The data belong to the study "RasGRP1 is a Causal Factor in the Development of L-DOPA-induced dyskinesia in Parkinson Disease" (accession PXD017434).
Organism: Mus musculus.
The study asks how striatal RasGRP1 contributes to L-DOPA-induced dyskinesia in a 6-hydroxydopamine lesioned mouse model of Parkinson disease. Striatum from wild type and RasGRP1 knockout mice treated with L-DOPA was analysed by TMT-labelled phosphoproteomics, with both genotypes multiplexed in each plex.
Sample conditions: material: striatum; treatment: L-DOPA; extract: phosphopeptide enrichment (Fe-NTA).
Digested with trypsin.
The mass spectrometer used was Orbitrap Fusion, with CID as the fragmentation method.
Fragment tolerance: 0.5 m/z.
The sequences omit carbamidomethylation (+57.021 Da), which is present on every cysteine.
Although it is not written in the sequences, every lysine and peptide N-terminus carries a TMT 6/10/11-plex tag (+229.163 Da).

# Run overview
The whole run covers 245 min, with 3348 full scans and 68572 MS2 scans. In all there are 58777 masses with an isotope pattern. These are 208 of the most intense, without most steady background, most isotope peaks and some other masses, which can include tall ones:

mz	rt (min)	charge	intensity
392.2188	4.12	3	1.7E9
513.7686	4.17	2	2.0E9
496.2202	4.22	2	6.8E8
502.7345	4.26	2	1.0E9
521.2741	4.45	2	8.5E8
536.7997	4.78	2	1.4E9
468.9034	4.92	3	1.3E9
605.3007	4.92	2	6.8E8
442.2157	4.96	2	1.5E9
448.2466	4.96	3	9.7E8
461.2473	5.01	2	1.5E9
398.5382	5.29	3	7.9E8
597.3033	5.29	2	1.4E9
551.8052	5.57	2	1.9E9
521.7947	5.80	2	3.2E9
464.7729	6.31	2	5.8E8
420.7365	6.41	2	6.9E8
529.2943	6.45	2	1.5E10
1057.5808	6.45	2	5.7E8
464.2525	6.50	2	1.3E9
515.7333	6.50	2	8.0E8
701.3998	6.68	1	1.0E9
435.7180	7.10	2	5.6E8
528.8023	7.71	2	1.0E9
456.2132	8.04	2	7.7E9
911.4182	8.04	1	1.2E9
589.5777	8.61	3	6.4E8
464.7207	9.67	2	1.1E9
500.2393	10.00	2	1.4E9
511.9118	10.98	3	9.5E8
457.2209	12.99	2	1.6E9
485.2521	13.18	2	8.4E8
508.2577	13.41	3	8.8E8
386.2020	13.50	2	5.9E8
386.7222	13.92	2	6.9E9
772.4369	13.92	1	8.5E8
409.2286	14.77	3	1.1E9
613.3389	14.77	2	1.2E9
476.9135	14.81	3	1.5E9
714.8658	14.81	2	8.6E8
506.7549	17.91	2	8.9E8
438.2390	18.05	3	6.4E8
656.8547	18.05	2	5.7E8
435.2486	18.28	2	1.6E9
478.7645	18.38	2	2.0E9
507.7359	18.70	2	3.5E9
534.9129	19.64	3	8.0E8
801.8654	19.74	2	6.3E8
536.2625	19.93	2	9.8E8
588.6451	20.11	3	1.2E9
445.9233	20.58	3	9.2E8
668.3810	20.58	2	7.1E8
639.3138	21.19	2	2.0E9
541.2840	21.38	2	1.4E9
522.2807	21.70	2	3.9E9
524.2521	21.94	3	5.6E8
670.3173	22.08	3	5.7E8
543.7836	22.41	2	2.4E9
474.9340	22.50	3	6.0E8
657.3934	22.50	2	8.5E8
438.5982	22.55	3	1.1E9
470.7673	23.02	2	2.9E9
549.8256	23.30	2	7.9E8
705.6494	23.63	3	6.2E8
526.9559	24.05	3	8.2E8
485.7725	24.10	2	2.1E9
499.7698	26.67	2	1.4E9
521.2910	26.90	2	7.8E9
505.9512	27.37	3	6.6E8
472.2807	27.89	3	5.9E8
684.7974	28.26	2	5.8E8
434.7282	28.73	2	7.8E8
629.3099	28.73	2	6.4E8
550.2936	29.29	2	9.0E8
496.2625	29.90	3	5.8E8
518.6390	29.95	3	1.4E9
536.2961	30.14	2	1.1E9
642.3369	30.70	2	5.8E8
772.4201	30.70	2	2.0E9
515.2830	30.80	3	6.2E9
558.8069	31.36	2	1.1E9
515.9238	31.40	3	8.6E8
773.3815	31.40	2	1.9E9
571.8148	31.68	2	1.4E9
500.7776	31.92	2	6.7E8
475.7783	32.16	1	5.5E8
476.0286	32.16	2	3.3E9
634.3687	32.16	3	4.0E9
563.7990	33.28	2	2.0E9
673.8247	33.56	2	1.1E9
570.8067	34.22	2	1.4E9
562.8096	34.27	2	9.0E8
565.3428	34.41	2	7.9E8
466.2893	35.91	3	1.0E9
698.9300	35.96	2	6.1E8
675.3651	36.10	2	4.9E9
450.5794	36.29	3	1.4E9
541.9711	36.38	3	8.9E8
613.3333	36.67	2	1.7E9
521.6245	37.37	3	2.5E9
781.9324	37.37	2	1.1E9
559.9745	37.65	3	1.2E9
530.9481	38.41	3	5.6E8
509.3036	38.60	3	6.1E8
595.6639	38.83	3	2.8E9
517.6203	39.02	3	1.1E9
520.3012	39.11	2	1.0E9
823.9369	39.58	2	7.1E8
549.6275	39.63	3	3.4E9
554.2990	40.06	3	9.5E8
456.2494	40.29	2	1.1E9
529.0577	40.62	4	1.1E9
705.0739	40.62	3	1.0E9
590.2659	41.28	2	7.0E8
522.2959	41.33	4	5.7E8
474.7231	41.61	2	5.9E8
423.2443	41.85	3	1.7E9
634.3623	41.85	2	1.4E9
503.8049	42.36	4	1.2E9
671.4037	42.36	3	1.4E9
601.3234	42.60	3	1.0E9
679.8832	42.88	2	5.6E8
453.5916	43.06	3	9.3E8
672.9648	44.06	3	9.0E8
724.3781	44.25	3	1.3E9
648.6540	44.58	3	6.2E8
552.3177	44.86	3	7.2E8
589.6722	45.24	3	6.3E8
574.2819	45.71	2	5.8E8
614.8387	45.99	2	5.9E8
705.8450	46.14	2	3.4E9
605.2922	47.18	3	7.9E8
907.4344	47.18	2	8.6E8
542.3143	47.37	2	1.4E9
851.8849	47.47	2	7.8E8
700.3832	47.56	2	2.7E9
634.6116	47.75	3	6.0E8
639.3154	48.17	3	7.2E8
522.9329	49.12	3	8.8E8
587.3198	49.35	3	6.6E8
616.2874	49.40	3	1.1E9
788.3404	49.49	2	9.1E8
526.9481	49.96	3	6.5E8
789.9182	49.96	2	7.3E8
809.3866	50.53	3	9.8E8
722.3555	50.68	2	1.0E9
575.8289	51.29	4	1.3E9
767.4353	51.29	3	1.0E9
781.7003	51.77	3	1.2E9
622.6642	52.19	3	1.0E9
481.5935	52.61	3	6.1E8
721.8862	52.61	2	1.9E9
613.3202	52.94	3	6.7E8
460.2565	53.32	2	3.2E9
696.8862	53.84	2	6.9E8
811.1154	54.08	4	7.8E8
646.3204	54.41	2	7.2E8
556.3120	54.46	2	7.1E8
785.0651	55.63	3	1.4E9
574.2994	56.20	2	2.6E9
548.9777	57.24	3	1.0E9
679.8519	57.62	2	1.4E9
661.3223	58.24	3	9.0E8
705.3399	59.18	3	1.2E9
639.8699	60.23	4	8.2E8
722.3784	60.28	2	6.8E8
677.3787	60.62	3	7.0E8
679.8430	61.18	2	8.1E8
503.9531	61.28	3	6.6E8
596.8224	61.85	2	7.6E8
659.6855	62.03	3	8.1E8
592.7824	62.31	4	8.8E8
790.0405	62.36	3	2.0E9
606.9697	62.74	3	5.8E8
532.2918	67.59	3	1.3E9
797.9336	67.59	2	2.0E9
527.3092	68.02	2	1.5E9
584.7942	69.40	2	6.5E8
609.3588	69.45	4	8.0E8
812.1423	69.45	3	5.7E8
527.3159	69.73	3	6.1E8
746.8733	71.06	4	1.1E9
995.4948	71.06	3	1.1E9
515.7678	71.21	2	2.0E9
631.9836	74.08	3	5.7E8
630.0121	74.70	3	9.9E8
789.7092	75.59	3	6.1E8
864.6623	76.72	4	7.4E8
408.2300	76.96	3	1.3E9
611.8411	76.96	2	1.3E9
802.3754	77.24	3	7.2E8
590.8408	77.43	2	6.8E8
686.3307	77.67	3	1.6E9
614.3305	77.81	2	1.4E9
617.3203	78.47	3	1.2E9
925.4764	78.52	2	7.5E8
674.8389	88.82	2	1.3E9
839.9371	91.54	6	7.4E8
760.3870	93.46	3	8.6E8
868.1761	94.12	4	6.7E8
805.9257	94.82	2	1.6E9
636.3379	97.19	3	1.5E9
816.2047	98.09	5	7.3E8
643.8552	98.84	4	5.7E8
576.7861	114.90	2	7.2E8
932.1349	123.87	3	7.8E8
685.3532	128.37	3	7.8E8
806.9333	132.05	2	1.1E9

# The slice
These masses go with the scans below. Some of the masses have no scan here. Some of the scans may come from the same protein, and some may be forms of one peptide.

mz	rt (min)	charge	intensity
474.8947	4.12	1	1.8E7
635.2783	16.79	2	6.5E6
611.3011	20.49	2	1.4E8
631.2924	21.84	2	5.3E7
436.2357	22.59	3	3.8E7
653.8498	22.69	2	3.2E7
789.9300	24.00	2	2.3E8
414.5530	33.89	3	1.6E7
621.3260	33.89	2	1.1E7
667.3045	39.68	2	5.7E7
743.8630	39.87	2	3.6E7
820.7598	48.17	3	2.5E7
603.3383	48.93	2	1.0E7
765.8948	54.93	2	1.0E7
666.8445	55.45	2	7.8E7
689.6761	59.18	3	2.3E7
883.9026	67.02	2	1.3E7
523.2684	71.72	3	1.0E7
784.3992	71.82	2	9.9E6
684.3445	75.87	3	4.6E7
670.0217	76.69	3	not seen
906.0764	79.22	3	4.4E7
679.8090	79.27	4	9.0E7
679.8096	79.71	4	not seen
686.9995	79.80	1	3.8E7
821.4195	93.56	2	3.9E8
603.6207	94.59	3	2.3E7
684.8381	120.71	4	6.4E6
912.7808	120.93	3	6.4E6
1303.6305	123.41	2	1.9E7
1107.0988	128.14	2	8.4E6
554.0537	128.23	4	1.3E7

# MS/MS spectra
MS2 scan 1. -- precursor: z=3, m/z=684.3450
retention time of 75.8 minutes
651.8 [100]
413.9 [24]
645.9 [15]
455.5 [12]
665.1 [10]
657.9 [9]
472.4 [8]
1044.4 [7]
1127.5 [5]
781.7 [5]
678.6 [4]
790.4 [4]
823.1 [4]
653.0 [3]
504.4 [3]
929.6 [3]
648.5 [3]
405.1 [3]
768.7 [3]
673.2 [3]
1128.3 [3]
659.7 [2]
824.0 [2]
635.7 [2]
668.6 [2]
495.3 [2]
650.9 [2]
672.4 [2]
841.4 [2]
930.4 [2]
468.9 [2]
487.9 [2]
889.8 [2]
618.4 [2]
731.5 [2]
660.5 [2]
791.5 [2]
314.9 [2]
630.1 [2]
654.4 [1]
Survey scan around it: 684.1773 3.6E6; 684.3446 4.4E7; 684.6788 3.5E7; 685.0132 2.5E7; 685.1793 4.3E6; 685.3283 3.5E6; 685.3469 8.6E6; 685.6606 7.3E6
Sequences that fit:
* EMGTPLADT(+79.97)PTRPVTR (prob. 0.95)
From: Dihydropyrimidinase-related protein 5 (Dpysl5, Q9EQF6)
Labelled peaks:
y(7)++	413.9
y(8)-H3PO4++	455.5
y(8)-H2O++	495.3
y(8)++	504.4
b(4)	648.5
precursor-H3PO4+++	651.8
precursor-H2O+++	678.6
b(7)	929.6
b(7) M+1	930.4
b(8)	1044.4
b(9)-H3PO4	1127.5
b(9)-H3PO4 M+1	1128.3

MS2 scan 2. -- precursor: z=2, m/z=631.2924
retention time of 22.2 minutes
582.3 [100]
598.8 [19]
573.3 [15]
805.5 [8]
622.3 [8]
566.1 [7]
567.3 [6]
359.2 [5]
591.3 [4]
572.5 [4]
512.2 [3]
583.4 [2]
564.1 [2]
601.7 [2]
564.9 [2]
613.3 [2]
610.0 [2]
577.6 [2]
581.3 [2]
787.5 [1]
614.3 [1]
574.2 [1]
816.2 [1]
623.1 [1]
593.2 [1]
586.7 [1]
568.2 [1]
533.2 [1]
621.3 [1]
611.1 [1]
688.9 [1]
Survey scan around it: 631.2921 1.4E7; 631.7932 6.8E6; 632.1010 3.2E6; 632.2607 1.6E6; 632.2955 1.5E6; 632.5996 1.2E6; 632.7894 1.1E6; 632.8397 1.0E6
Sequences that fit:
* YQQS(+79.97)SPSR (prob. 0.45)
* YQQSS(+79.97)PSR (prob. 0.40)
The site of the modification is ambiguous.
From: RIKEN cDNA D430041D05 gene (D430041D05Rik, A0A2R8VKG2)
Labelled peaks (top candidate):
y(3)	359.2
precursor-H3PO4++	582.3
precursor-H2O++	622.3
b(5)-H3PO4	805.5

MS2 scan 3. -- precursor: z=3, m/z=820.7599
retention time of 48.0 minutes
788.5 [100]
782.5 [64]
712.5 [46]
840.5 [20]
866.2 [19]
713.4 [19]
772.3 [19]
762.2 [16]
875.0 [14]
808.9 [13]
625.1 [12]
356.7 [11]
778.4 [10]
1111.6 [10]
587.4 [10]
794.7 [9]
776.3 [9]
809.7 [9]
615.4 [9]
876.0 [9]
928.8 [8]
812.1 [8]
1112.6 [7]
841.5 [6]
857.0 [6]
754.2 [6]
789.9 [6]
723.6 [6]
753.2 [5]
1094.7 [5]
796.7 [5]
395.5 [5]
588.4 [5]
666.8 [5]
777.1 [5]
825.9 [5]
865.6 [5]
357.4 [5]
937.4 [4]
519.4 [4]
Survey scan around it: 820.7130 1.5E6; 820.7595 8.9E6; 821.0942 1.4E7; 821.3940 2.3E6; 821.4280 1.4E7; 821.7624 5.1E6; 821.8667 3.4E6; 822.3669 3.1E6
Sequences that fit:
* NSRPSSPVNT(+79.97)PSSQPPAAK (prob. 0.50)
* NSRPSS(+79.97)PVNTPSSQPPAAK (prob. 0.15)
* NSRPSSPVNTPSS(+79.97)QPPAAK (prob. 0.10)
* NSRPSSPVNTPS(+79.97)SQPPAAK (prob. 0.05)
The site of the modification is ambiguous.
From: Protein enabled homolog (Enah, Q03173)
Labelled peaks (top candidate):
y(5)++	356.7
b(3)	587.4
y(4)	615.4
y(5)	712.5
y(5) M+1	713.4
b(13)-H3PO4++	762.2
precursor-H3PO4+++	788.5
y(14)-H3PO4++	796.7
b(14)-H3PO4++	825.9
y(6) or b(6)-H2O	840.5
y(9)-NH3	1094.7
y(9)	1111.6
y(9) M+1	1112.6

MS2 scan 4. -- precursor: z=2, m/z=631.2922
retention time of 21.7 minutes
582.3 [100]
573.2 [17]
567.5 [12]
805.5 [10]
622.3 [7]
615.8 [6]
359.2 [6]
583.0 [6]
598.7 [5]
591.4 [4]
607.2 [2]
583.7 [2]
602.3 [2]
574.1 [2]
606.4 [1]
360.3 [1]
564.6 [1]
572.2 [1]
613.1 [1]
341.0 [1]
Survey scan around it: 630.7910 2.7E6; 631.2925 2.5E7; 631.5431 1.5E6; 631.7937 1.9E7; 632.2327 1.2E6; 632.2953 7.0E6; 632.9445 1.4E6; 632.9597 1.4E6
Sequences that fit:
* YQQSS(+79.97)PSR (prob. 0.70)
* YQQS(+79.97)SPSR (prob. 0.15)
The site of the modification is ambiguous.
From: RIKEN cDNA D430041D05 gene (D430041D05Rik, A0A2R8VKG2)
Labelled peaks (top candidate):
y(3)	359.2
y(3) M+1	360.3
precursor-H3PO4++	582.3
precursor-H2O++	622.3
b(5)-H3PO4	805.5

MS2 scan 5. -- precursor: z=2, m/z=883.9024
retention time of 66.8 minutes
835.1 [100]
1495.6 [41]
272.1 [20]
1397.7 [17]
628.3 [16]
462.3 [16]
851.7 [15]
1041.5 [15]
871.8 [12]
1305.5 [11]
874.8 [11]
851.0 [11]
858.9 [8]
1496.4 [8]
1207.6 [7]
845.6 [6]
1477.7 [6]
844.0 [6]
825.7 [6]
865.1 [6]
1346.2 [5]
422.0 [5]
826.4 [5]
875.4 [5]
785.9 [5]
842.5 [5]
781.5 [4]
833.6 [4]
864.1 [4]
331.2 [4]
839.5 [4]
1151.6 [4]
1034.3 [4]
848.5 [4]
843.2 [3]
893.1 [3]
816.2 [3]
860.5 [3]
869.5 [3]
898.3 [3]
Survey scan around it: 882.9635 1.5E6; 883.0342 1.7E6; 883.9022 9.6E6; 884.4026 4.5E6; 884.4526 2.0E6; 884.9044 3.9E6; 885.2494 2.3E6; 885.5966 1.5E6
Sequences that fit:
* TMPS(+79.97)PQAETQDPR (prob. 0.99)
From: DENN domain-containing protein 1A (Dennd1a, Q8K382)
Labelled peaks:
y(2)	272.1
b(1)	331.2
b(2)	462.3
b(4)-H3PO4	628.3
precursor-H3PO4++	835.1
precursor-H2O++	874.8
y(9)	1041.5
b(8)	1151.6
y(11)-H3PO4	1207.6
y(11)	1305.5
b(11)-H3PO4	1397.7
b(11)-H2O	1477.7
b(11)	1495.6

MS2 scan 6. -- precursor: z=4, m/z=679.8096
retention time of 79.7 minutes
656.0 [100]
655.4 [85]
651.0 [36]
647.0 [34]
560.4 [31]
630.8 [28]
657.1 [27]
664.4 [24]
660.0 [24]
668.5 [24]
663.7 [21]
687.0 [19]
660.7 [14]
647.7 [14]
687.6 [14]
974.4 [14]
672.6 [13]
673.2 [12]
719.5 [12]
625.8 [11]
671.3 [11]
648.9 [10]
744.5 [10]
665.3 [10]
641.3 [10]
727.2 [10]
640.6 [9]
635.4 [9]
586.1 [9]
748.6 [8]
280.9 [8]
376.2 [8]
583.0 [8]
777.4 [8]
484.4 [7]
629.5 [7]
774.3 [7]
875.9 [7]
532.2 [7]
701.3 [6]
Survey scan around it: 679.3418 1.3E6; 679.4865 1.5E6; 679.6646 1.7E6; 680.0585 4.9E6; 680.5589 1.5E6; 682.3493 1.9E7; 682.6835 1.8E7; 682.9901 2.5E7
Sequences that fit:
* LEAVSHTSDMHCGYGDS(+79.97)PSK (prob. 0.90)
From: Adenylyl cyclase-associated protein 1 (Cap1, P40124)
Labelled peaks:
y(3)++	280.9
y(1)	376.2
b(7)++	484.4
y(7)++	532.2
y(3)	560.4
b(15)+++	625.8
y(4)-H3PO4	629.5
b(10)++	651.0
precursor-H3PO4++++	655.4
y(10)-H3PO4++ or y(16)-H3PO4+++	660.0
a(5)	701.3
y(4)	727.2
y(5)-H3PO4	744.5
y(11)++	774.3

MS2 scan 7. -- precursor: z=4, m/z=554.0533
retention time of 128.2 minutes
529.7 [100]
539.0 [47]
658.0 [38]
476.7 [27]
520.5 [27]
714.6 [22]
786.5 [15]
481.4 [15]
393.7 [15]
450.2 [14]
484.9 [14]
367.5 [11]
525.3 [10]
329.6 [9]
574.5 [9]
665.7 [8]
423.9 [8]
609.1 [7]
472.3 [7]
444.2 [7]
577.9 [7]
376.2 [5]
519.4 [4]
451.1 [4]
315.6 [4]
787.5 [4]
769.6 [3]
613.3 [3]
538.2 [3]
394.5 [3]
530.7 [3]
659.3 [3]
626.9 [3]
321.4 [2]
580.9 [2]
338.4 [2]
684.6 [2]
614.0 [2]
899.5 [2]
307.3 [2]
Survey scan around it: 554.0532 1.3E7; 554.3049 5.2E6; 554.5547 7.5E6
Sequences that fit:
* NQWQLS(+79.97)ADDLKK (prob. 0.99)
From: 2',3'-cyclic-nucleotide 3'-phosphodiesterase (Cnp, P16330)
Labelled peaks:
b(3)++	329.6
y(2)++	367.5
y(1)	376.2
b(4)++	393.7
y(3)++	423.9
b(2)	472.3
y(8)+++	476.7
y(4)++	481.4
b(6)-H3PO4++	484.9
b(7)-H3PO4++	520.5
precursor-H3PO4++++	529.7
y(5)++	539.0
y(6)++	574.5
b(8)-H3PO4++	577.9
y(7)-H3PO4++	609.1
b(8)++	626.9
y(7)++	658.0
y(8)-H3PO4++	665.7
y(8)++	714.6
b(4)	786.5
b(4) M+1	787.5
b(5)	899.5

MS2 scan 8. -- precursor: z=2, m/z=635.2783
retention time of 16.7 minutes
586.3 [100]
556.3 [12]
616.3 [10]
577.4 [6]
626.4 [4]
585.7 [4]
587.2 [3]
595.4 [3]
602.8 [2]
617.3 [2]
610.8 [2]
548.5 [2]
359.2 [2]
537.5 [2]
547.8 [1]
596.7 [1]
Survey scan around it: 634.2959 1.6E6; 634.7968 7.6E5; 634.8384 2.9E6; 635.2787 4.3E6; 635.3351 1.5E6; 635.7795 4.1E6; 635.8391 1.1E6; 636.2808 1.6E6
Sequences that fit:
* EQS(+79.97)PCPSR (prob. 0.90)
From: Acid-sensing ion channel 4 (Asic4, Q7TNS7)
Labelled peaks:
b(3)-H3PO4	556.3
precursor-H3PO4++	586.3
y(5)	616.3
y(5) M+1	617.3

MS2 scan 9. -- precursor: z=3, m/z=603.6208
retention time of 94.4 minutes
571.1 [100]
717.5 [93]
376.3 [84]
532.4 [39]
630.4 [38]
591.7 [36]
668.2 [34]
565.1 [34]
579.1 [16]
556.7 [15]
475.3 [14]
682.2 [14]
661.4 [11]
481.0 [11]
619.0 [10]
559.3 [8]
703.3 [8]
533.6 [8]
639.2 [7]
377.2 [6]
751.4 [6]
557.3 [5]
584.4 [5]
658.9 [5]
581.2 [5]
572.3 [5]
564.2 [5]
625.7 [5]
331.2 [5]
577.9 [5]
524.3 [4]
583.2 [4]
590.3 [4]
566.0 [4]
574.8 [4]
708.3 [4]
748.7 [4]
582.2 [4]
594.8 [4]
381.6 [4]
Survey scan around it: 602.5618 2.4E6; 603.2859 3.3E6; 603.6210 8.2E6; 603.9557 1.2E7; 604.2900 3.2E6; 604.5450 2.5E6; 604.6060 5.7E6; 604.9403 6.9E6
Sequences that fit:
* S(+79.97)ADVS(+79.97)PTTEGVK (prob. 0.95)
From: Tripartite motif-containing protein 2 (Trim2, Q9ESN6)
Labelled peaks:
y(1)	376.3
y(1) M+1	377.2
y(2)	475.3
y(7)++	481.0
b(7)++	524.3
y(3)	532.4
y(3) M+1	533.6
precursor-H3PO4+++	571.1
b(8)++	574.8
b(3)	583.2
b(9)-H3PO4++	590.3
b(10)-H3PO4++	619.0
b(9)-H2O++	630.4
b(9)++	639.2
y(4)	661.4
b(10)++ or b(11)-H3PO4++	668.2
b(4)	682.2
b(11)++	717.5
b(5)-H3PO4	751.4

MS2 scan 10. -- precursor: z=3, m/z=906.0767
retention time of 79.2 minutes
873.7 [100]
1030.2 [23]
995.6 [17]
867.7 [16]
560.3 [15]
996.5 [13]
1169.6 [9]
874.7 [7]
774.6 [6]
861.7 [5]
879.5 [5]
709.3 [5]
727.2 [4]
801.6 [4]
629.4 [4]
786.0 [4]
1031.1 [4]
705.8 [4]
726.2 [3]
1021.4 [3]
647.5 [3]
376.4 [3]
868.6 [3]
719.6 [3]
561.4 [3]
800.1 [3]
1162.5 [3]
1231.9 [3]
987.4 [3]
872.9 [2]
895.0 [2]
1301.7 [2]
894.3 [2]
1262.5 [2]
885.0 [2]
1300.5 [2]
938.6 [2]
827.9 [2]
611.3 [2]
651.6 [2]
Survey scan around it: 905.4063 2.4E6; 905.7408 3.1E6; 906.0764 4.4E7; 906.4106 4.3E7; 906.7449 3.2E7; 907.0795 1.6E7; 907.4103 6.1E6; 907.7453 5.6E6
The same neutral mass as scan 6, at another charge and at about the same time. Recurring here: that scan's y(1), y(3) and y(4).
Sequences that fit:
* LEAVSHTSDMHCGYGDS(+79.97)PSK (prob. 0.85)
From: Adenylyl cyclase-associated protein 1 (Cap1, P40124)
Labelled peaks:
y(1)	376.4
y(3)	560.3
y(3) M+1	561.4
y(4)-H3PO4	629.4
y(4)	727.2
y(6)-H3PO4	801.6
b(13)++	827.9
precursor-H3PO4+++	873.7
b(16)++	995.6
y(8)-H3PO4	1021.4
b(17)-H3PO4++	1030.2
b(9)	1169.6
y(9)-NH3	1262.5
b(10)	1300.5

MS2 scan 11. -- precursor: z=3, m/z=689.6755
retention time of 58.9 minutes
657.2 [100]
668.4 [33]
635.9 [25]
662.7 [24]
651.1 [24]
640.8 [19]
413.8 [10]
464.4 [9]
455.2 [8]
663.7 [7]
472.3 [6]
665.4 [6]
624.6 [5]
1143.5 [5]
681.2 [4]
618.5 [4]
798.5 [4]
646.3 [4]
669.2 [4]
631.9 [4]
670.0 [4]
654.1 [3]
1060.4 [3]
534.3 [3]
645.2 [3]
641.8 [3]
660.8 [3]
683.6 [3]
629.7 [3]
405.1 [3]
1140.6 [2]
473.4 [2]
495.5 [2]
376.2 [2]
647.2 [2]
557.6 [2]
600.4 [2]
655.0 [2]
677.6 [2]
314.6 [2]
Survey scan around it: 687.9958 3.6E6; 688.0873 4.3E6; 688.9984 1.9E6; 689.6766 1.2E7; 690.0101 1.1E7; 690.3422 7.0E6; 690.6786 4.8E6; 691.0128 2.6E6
Sequences that fit:
* EM(+15.99)GT(+79.97)PLADTPTRPVTR (prob. 0.80)
* EM(+15.99)GTPLADT(+79.97)PTRPVTR (prob. 0.10)
The site of the modification is ambiguous.
From: Dihydropyrimidinase-related protein 5 (Dpysl5, Q9EQF6)
Labelled peaks (top candidate):
y(7)++	413.8
y(8)++	464.4
y(4)	472.3
y(4) M+1	473.4
b(4)-H3PO4	646.3
b(4)-H3PO4 M+1	647.2
precursor-H3PO4+++	657.2
b(10)-H2O++	660.8
y(12)++	662.7
b(8)	1140.6
b(9)-H3PO4	1143.5

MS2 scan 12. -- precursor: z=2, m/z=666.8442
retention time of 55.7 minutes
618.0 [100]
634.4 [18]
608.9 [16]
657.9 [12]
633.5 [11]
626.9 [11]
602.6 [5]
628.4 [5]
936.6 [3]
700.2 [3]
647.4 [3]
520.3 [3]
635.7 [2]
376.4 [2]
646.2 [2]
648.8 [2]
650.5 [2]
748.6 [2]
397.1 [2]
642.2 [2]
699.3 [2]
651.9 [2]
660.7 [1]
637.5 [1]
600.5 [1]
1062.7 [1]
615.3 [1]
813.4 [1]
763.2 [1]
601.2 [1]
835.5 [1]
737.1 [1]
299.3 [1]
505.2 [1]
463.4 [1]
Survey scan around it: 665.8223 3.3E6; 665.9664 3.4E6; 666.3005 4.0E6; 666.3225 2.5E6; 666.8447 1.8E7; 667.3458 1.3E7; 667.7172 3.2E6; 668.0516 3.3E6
Sequences that fit:
* S(+79.97)TSDIGSK (prob. 0.98)
From: RIKEN cDNA D430041D05 gene (D430041D05Rik, A0A2R8VKG2)
Labelled peaks:
y(1)	376.4
y(3)	520.3
b(4)-H3PO4	602.6
precursor-H3PO4++	618.0
y(4)	633.5
precursor-H2O++	657.9
b(4)	700.2
y(7)	936.6

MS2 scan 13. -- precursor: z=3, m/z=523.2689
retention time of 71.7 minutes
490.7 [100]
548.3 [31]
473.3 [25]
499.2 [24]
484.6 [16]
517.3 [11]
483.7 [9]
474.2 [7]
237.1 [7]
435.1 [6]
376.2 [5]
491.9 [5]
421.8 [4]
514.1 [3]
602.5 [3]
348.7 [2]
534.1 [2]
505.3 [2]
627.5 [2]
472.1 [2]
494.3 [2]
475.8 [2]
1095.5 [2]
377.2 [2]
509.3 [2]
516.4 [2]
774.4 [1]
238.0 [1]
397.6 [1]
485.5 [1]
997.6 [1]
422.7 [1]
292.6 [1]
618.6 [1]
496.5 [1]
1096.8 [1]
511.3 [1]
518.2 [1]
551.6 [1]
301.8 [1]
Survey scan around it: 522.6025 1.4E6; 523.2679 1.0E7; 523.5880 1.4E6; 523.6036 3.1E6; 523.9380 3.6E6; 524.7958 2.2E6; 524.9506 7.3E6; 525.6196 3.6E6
Sequences that fit:
* HFIS(+79.97)GDEPK (prob. 0.99)
From: 2',3'-cyclic-nucleotide 3'-phosphodiesterase (Cnp, P16330)
Labelled peaks:
y(2)++	237.1
b(4)-H3PO4++	348.7
y(1)	376.2
b(6)-H3PO4++	435.1
y(2)	473.3
y(2) M+1	474.2
b(6)++	483.7
precursor-H3PO4+++	490.7
b(7)-H3PO4++	499.2
b(2)	514.1
precursor-H2O+++	517.3
b(7)++	548.3
y(3)	602.5
b(3)	627.5
y(5)	774.4
b(7)-H3PO4	997.6

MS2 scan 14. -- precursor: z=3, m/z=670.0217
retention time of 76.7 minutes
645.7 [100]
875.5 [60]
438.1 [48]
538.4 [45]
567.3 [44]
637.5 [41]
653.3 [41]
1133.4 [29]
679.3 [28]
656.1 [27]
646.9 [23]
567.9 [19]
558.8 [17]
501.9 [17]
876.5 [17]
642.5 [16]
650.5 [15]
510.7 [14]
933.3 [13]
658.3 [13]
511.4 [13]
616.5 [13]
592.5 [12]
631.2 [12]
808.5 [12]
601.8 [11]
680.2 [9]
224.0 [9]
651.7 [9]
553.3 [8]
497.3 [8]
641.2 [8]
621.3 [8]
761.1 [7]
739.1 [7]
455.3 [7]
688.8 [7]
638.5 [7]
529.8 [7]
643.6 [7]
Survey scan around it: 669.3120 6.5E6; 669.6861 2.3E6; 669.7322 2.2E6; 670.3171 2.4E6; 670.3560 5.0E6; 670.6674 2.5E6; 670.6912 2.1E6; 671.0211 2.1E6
Sequences that fit:
* QHSSGT(+79.97)LLPVSSEK (prob. 0.35)
* QHS(+79.97)SGTLLPVSSEK (prob. 0.30)
* QHSS(+79.97)GTLLPVSSEK (prob. 0.20)
The site of the modification is ambiguous.
From: Exocyst complex component 1 (Exoc1, Q8R3S6)
Labelled peaks (top candidate):
y(6)++	438.1
b(7)-H2O++	501.9
b(7)++	510.7
b(8)++	567.3
y(3)	592.5
y(10)-H3PO4++	621.3
precursor-H3PO4+++	637.5
y(4)	679.3
y(4) M+1	680.2
y(6)	875.5
y(6) M+1	876.5
b(8)	1133.4

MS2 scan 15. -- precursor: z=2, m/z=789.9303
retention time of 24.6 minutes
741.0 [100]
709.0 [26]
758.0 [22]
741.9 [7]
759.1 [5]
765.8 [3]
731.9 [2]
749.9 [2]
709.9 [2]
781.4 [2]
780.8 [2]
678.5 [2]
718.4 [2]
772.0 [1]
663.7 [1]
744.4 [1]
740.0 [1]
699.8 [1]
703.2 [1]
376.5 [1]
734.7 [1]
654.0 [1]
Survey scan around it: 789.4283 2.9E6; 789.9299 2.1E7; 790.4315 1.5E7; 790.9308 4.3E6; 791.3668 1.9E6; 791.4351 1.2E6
Sequences that fit:
* KM(+15.99)S(+79.97)SSGAK (prob. 0.70)
* KM(+15.99)SS(+79.97)SGAK (prob. 0.10)
* KM(+15.99)SSS(+79.97)GAK (prob. 0.05)
The site of the modification is ambiguous.
From: 2',3'-cyclic-nucleotide 3'-phosphodiesterase (Cnp, P16330)
Labelled peaks (top candidate):
precursor-H3PO4++	741.0

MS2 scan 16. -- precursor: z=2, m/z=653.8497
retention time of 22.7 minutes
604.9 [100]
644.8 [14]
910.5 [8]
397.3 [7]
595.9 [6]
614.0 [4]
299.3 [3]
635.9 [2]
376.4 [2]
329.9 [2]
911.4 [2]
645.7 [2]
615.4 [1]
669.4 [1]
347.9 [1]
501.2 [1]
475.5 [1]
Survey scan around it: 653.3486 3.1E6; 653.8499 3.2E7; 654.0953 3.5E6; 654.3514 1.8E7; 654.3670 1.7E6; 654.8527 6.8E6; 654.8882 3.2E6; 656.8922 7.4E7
Sequences that fit:
* S(+79.97)PGSGHVK (prob. 0.98)
From: Tripartite motif-containing protein 2 (Trim2, Q9ESN6)
Labelled peaks:
y(1)	376.4
b(1)	397.3
y(2)	475.5
precursor-H3PO4++	604.9
precursor-H2O++	644.8
y(7)	910.5
y(7) M+1	911.4

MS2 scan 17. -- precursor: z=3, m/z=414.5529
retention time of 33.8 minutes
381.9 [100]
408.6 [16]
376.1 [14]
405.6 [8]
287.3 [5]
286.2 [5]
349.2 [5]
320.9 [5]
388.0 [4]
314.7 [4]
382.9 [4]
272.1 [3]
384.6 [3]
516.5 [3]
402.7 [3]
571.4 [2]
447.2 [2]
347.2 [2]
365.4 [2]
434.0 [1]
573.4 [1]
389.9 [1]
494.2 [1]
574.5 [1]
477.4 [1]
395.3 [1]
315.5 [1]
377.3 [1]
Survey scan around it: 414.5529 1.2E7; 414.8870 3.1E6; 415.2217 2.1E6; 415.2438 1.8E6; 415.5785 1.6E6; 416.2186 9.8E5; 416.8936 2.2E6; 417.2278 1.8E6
Sequences that fit:
* FGHGS(+79.97)AK (prob. 0.99)
From: ATP-binding cassette sub-family F member 2 (Abcf2, Q99LE6)
Labelled peaks:
b(3)++	286.2
y(4)-H3PO4++	287.3
b(4)++	314.7
y(1)	376.1
y(1) M+1	377.3
precursor-H3PO4+++	381.9
precursor-H2O+++	408.6
b(3)	571.4

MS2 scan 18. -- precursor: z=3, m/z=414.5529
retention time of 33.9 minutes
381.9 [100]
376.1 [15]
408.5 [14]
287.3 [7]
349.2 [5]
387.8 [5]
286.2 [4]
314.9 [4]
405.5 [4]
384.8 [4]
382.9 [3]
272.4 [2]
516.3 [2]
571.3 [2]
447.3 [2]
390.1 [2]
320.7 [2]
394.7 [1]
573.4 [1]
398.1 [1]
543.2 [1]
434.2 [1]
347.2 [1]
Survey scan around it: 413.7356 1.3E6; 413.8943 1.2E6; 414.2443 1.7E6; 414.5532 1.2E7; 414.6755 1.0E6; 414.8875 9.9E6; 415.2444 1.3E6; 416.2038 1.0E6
The same precursor as scan 17 and at about the same time. Recurring here: that scan's b(3), b(3)++, b(4)++ and y(1).
Sequences that fit:
* FGHGS(+79.97)AK (prob. 0.99)
From: ATP-binding cassette sub-family F member 2 (Abcf2, Q99LE6)
Labelled peaks:
b(3)++	286.2
y(4)-H3PO4++	287.3
b(4)++	314.9
y(1)	376.1
precursor-H3PO4+++	381.9
b(6)-H3PO4++	384.8
precursor-H2O+++	408.5
y(3)-H3PO4	516.3
b(3)	571.3
y(4)-H3PO4	573.4

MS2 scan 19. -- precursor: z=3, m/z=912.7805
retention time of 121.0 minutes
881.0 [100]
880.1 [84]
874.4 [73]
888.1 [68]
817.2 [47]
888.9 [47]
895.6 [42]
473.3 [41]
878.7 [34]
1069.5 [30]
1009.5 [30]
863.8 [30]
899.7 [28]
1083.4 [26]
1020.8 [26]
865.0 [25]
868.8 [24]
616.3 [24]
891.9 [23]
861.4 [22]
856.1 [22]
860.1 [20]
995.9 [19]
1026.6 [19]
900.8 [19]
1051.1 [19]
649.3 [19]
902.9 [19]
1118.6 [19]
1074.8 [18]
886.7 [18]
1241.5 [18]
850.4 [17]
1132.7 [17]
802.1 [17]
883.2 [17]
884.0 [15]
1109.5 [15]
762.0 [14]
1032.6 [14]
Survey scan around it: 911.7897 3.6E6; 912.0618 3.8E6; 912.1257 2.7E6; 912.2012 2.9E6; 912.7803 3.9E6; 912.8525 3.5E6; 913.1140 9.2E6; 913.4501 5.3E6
Sequences that fit:
* DLHESS(+79.97)FSLSGSQIDDHVPK (prob. 0.25)
* DLHES(+79.97)SFSLSGSQIDDHVPK (prob. 0.15)
* DLHESSFS(+79.97)LSGSQIDDHVPK (prob. 0.10)
* DLHESSFSLS(+79.97)GSQIDDHVPK (prob. 0.05)
The site of the modification is ambiguous.
From: Dihydropyrimidinase-related protein 5 (Dpysl5, Q9EQF6), if the peptide is right
Labelled peaks (top candidate):
y(2)	473.3
b(14)-H3PO4++	850.4
b(14)++	899.7
b(17)++ or b(18)-H3PO4++	1083.4
b(18)++	1132.7

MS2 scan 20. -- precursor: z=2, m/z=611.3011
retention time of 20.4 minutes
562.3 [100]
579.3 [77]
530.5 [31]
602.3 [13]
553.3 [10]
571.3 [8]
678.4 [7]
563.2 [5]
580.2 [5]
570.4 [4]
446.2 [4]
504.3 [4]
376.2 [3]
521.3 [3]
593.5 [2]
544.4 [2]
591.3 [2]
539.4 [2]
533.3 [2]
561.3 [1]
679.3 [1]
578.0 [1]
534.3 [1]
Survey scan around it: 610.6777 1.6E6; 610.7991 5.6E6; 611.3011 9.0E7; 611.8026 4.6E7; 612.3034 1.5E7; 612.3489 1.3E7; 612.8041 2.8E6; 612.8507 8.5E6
Sequences that fit:
* M(+15.99)S(+79.97)SSGAK (prob. 0.95)
From: 2',3'-cyclic-nucleotide 3'-phosphodiesterase (Cnp, P16330)
Labelled peaks:
y(1)	376.2
b(2)-H3PO4	446.2
y(3)	504.3
b(3)-H3PO4	533.3
precursor-H3PO4++	562.3
precursor-H2O++	602.3
y(5)	678.4
y(5) M+1	679.3

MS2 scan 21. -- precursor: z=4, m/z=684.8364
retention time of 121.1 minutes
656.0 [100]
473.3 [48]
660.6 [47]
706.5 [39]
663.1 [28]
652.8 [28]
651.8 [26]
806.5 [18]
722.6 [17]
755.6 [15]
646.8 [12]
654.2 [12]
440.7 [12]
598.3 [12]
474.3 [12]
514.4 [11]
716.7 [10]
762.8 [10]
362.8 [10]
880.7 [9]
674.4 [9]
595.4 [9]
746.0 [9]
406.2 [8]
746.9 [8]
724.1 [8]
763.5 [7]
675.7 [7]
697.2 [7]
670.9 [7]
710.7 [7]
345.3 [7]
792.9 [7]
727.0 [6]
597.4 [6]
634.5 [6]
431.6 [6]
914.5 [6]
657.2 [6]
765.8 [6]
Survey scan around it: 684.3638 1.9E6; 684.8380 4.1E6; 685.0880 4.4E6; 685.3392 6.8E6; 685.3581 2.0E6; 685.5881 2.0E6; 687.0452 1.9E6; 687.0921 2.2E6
Sequences that fit:
* DLHESS(+79.97)FSLSGSQIDDHVPK (prob. 0.65)
* DLHES(+79.97)SFSLSGSQIDDHVPK (prob. 0.25)
* DLHESSFS(+79.97)LSGSQIDDHVPK (prob. 0.05)
The site of the modification is ambiguous.
From: Dihydropyrimidinase-related protein 5 (Dpysl5, Q9EQF6)
Labelled peaks (top candidate):
b(1)	345.3
b(4)++	362.8
b(5)++	406.2
b(6)-H3PO4++	440.7
y(2)	473.3
y(2) M+1	474.3
b(7)-H3PO4++	514.4
b(3)	595.4
y(9)++	634.5
precursor-H3PO4++++	660.6
y(10)++	663.1
y(11)++	706.5
b(18)+++	755.6
y(12)++	762.8
y(13)++ or y(5)-H2O	806.5
y(15)-H3PO4++	914.5

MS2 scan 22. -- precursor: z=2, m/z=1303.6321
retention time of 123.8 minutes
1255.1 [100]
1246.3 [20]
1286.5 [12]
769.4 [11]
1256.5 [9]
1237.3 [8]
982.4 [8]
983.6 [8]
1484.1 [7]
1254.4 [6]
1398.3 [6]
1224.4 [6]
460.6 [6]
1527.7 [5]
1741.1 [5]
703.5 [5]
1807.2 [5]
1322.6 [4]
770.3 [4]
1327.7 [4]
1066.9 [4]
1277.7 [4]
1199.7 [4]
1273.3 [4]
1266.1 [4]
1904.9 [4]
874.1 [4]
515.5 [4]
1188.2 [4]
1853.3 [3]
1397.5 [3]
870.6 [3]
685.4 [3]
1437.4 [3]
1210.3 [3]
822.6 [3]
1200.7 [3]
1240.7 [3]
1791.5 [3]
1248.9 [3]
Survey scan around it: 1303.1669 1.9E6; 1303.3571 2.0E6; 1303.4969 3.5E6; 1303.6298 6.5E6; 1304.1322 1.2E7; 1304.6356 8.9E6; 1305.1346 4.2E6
Sequences that fit:
* DVATSPIS(+79.97)PTENNTTPPDALTR (prob. 0.45)
* DVATSPISPTENNTT(+79.97)PPDALTR (prob. 0.15)
* DVATSPISPTENNT(+79.97)TPPDALTR (prob. 0.15)
* DVATSPISPT(+79.97)ENNTTPPDALTR (prob. 0.10)
The site of the modification is ambiguous.
From: non-specific serine/threonine protein kinase (Pak1, G5E884)
Labelled peaks (top candidate):
y(4)	460.6
b(3)	515.5
b(5)-H2O	685.4
b(5)	703.5
y(7)	769.4
y(7) M+1	770.3
y(8)	870.6
b(8)-H3PO4	982.4
y(11)	1199.7
y(11) M+1	1200.7
precursor-H3PO4++	1255.1

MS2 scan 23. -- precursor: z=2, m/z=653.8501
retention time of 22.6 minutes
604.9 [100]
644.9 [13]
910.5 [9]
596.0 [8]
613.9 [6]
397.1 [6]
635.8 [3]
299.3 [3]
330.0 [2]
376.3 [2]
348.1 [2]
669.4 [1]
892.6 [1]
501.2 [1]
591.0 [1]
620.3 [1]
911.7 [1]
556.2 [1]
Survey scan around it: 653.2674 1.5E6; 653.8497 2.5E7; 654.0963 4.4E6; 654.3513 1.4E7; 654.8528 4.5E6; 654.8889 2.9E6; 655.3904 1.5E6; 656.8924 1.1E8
The same precursor as scan 16 and at about the same time. Recurring here: that scan's b(1), y(1) and y(7).
Sequences that fit:
* S(+79.97)PGSGHVK (prob. 0.90)
From: Tripartite motif-containing protein 2 (Trim2, Q9ESN6)
Labelled peaks:
y(1)	376.3
b(1)	397.1
precursor-H3PO4++	604.9
precursor-H2O++	644.9
y(7)	910.5

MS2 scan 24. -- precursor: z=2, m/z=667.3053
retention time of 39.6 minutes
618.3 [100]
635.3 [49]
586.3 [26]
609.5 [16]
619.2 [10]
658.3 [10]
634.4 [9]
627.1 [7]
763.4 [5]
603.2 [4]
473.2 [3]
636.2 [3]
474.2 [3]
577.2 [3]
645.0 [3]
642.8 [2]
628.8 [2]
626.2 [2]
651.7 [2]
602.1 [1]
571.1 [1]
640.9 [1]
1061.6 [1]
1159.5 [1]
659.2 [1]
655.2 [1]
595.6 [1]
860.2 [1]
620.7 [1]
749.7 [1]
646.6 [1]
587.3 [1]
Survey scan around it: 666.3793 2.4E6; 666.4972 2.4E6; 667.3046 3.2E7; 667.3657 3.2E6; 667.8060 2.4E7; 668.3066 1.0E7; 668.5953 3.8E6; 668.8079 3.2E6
Sequences that fit:
* SSS(+79.97)M(+15.99)AAGLER (prob. 0.35)
* S(+79.97)SSM(+15.99)AAGLER (prob. 0.30)
* SS(+79.97)SM(+15.99)AAGLER (prob. 0.25)
The site of the modification is ambiguous.
From: BAR/IMD domain-containing adapter protein 2 (Baiap2, Q8BKX1)
Labelled peaks (top candidate):
b(3)-H3PO4	473.2
precursor-H3PO4++	618.3
precursor-H2O++	658.3
y(7)	763.4
b(9)-H3PO4	1061.6
b(9)	1159.5

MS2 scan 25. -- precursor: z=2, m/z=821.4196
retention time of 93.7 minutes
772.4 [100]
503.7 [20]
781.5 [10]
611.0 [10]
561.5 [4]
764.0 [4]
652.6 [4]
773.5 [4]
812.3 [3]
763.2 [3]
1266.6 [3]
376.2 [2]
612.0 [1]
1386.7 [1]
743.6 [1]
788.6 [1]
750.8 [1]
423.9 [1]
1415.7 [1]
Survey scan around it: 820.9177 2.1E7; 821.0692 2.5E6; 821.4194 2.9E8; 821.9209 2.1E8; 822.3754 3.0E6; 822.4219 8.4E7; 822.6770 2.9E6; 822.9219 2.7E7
Sequences that fit: unassigned

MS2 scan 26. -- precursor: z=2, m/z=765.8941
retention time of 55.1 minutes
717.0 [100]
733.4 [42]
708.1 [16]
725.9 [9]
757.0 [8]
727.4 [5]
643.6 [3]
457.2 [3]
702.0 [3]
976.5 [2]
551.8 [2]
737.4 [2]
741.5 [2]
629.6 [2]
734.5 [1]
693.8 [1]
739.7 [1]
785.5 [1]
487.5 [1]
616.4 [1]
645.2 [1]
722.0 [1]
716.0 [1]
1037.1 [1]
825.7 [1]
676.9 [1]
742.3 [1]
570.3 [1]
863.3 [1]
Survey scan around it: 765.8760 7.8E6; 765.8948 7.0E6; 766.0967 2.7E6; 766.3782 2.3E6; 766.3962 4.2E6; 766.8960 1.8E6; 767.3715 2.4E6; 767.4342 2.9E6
Sequences that fit: unknown

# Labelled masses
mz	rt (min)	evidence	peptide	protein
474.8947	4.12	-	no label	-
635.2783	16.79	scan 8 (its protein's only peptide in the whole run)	EQS(+79.97)PCPSR	Asic4 (rests on one peptide)
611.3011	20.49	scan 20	M(+15.99)S(+79.97)SSGAK	Cnp
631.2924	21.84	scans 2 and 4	YQQSS(+79.97)PSR (site uncertain)	RIKEN cDNA D430041D05 gene (A0A2R8VKG2)
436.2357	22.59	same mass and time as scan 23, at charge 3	S(+79.97)PGSGHVK	Trim2
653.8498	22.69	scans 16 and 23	S(+79.97)PGSGHVK	Trim2
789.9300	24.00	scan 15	KM(+15.99)S(+79.97)SSGAK (site uncertain)	Cnp
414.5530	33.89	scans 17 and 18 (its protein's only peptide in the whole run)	FGHGS(+79.97)AK	Abcf2 (rests on one peptide)
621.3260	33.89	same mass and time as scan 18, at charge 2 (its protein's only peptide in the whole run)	FGHGS(+79.97)AK	Abcf2 (rests on one peptide)
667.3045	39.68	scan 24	SSS(+79.97)M(+15.99)AAGLER (site uncertain)	Baiap2
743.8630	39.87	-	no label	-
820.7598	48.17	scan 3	NSRPSSPVNT(+79.97)PSSQPPAAK (site uncertain)	Enah
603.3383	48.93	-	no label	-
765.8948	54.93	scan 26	no label	-
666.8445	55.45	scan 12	S(+79.97)TSDIGSK	RIKEN cDNA D430041D05 gene (A0A2R8VKG2)
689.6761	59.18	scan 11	EM(+15.99)GT(+79.97)PLADTPTRPVTR (site uncertain)	Dpysl5
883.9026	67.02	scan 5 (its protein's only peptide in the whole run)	TMPS(+79.97)PQAETQDPR	Dennd1a (rests on one peptide)
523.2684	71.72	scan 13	HFIS(+79.97)GDEPK	Cnp
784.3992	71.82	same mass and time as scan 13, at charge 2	HFIS(+79.97)GDEPK	Cnp
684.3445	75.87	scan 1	EMGTPLADT(+79.97)PTRPVTR	Dpysl5
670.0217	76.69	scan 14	QHSSGT(+79.97)LLPVSSEK (site uncertain)	Exoc1
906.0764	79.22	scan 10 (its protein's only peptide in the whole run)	LEAVSHTSDMHCGYGDS(+79.97)PSK	Cap1 (rests on one peptide)
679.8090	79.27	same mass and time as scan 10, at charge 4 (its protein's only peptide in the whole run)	LEAVSHTSDMHCGYGDS(+79.97)PSK	Cap1 (rests on one peptide)
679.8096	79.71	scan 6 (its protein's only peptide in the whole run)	LEAVSHTSDMHCGYGDS(+79.97)PSK	Cap1 (rests on one peptide)
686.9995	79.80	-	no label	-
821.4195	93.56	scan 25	no label	-
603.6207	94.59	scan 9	S(+79.97)ADVS(+79.97)PTTEGVK	Trim2
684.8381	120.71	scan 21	DLHESS(+79.97)FSLSGSQIDDHVPK (site uncertain)	Dpysl5
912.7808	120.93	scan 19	DLHESS(+79.97)FSLSGSQIDDHVPK (only a guess)	Dpysl5, if the peptide is right
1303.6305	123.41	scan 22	DVATSPIS(+79.97)PTENNTTPPDALTR (site uncertain)	Pak1
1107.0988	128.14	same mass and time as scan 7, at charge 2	NQWQLS(+79.97)ADDLKK	Cnp
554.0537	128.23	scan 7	NQWQLS(+79.97)ADDLKK	Cnp

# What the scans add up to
- Scans 1, 11 and 21: 2 peptides of Dihydropyrimidinase-related protein 5 (Dpysl5, Q9EQF6). These scans cover residues 506-521 and 527-546 of its 564 residues. Scan 19 may belong here too.
- Scans 2, 4 and 12: 2 peptides of RIKEN cDNA D430041D05 gene (D430041D05Rik, A0A2R8VKG2). These scans cover residues 1907-1914 and 2021-2028 of its 2099 residues.
- Scans 7, 13, 15 and 20: 4 peptides of 2',3'-cyclic-nucleotide 3'-phosphodiesterase (Cnp, P16330). These scans cover residues 20-27, 164-175 and 224-232 of its 420 residues.
- Scans 9, 16 and 23: 2 peptides of Tripartite motif-containing protein 2 (Trim2, Q9ESN6). These scans cover residues 424-435 and 440-447 of its 744 residues.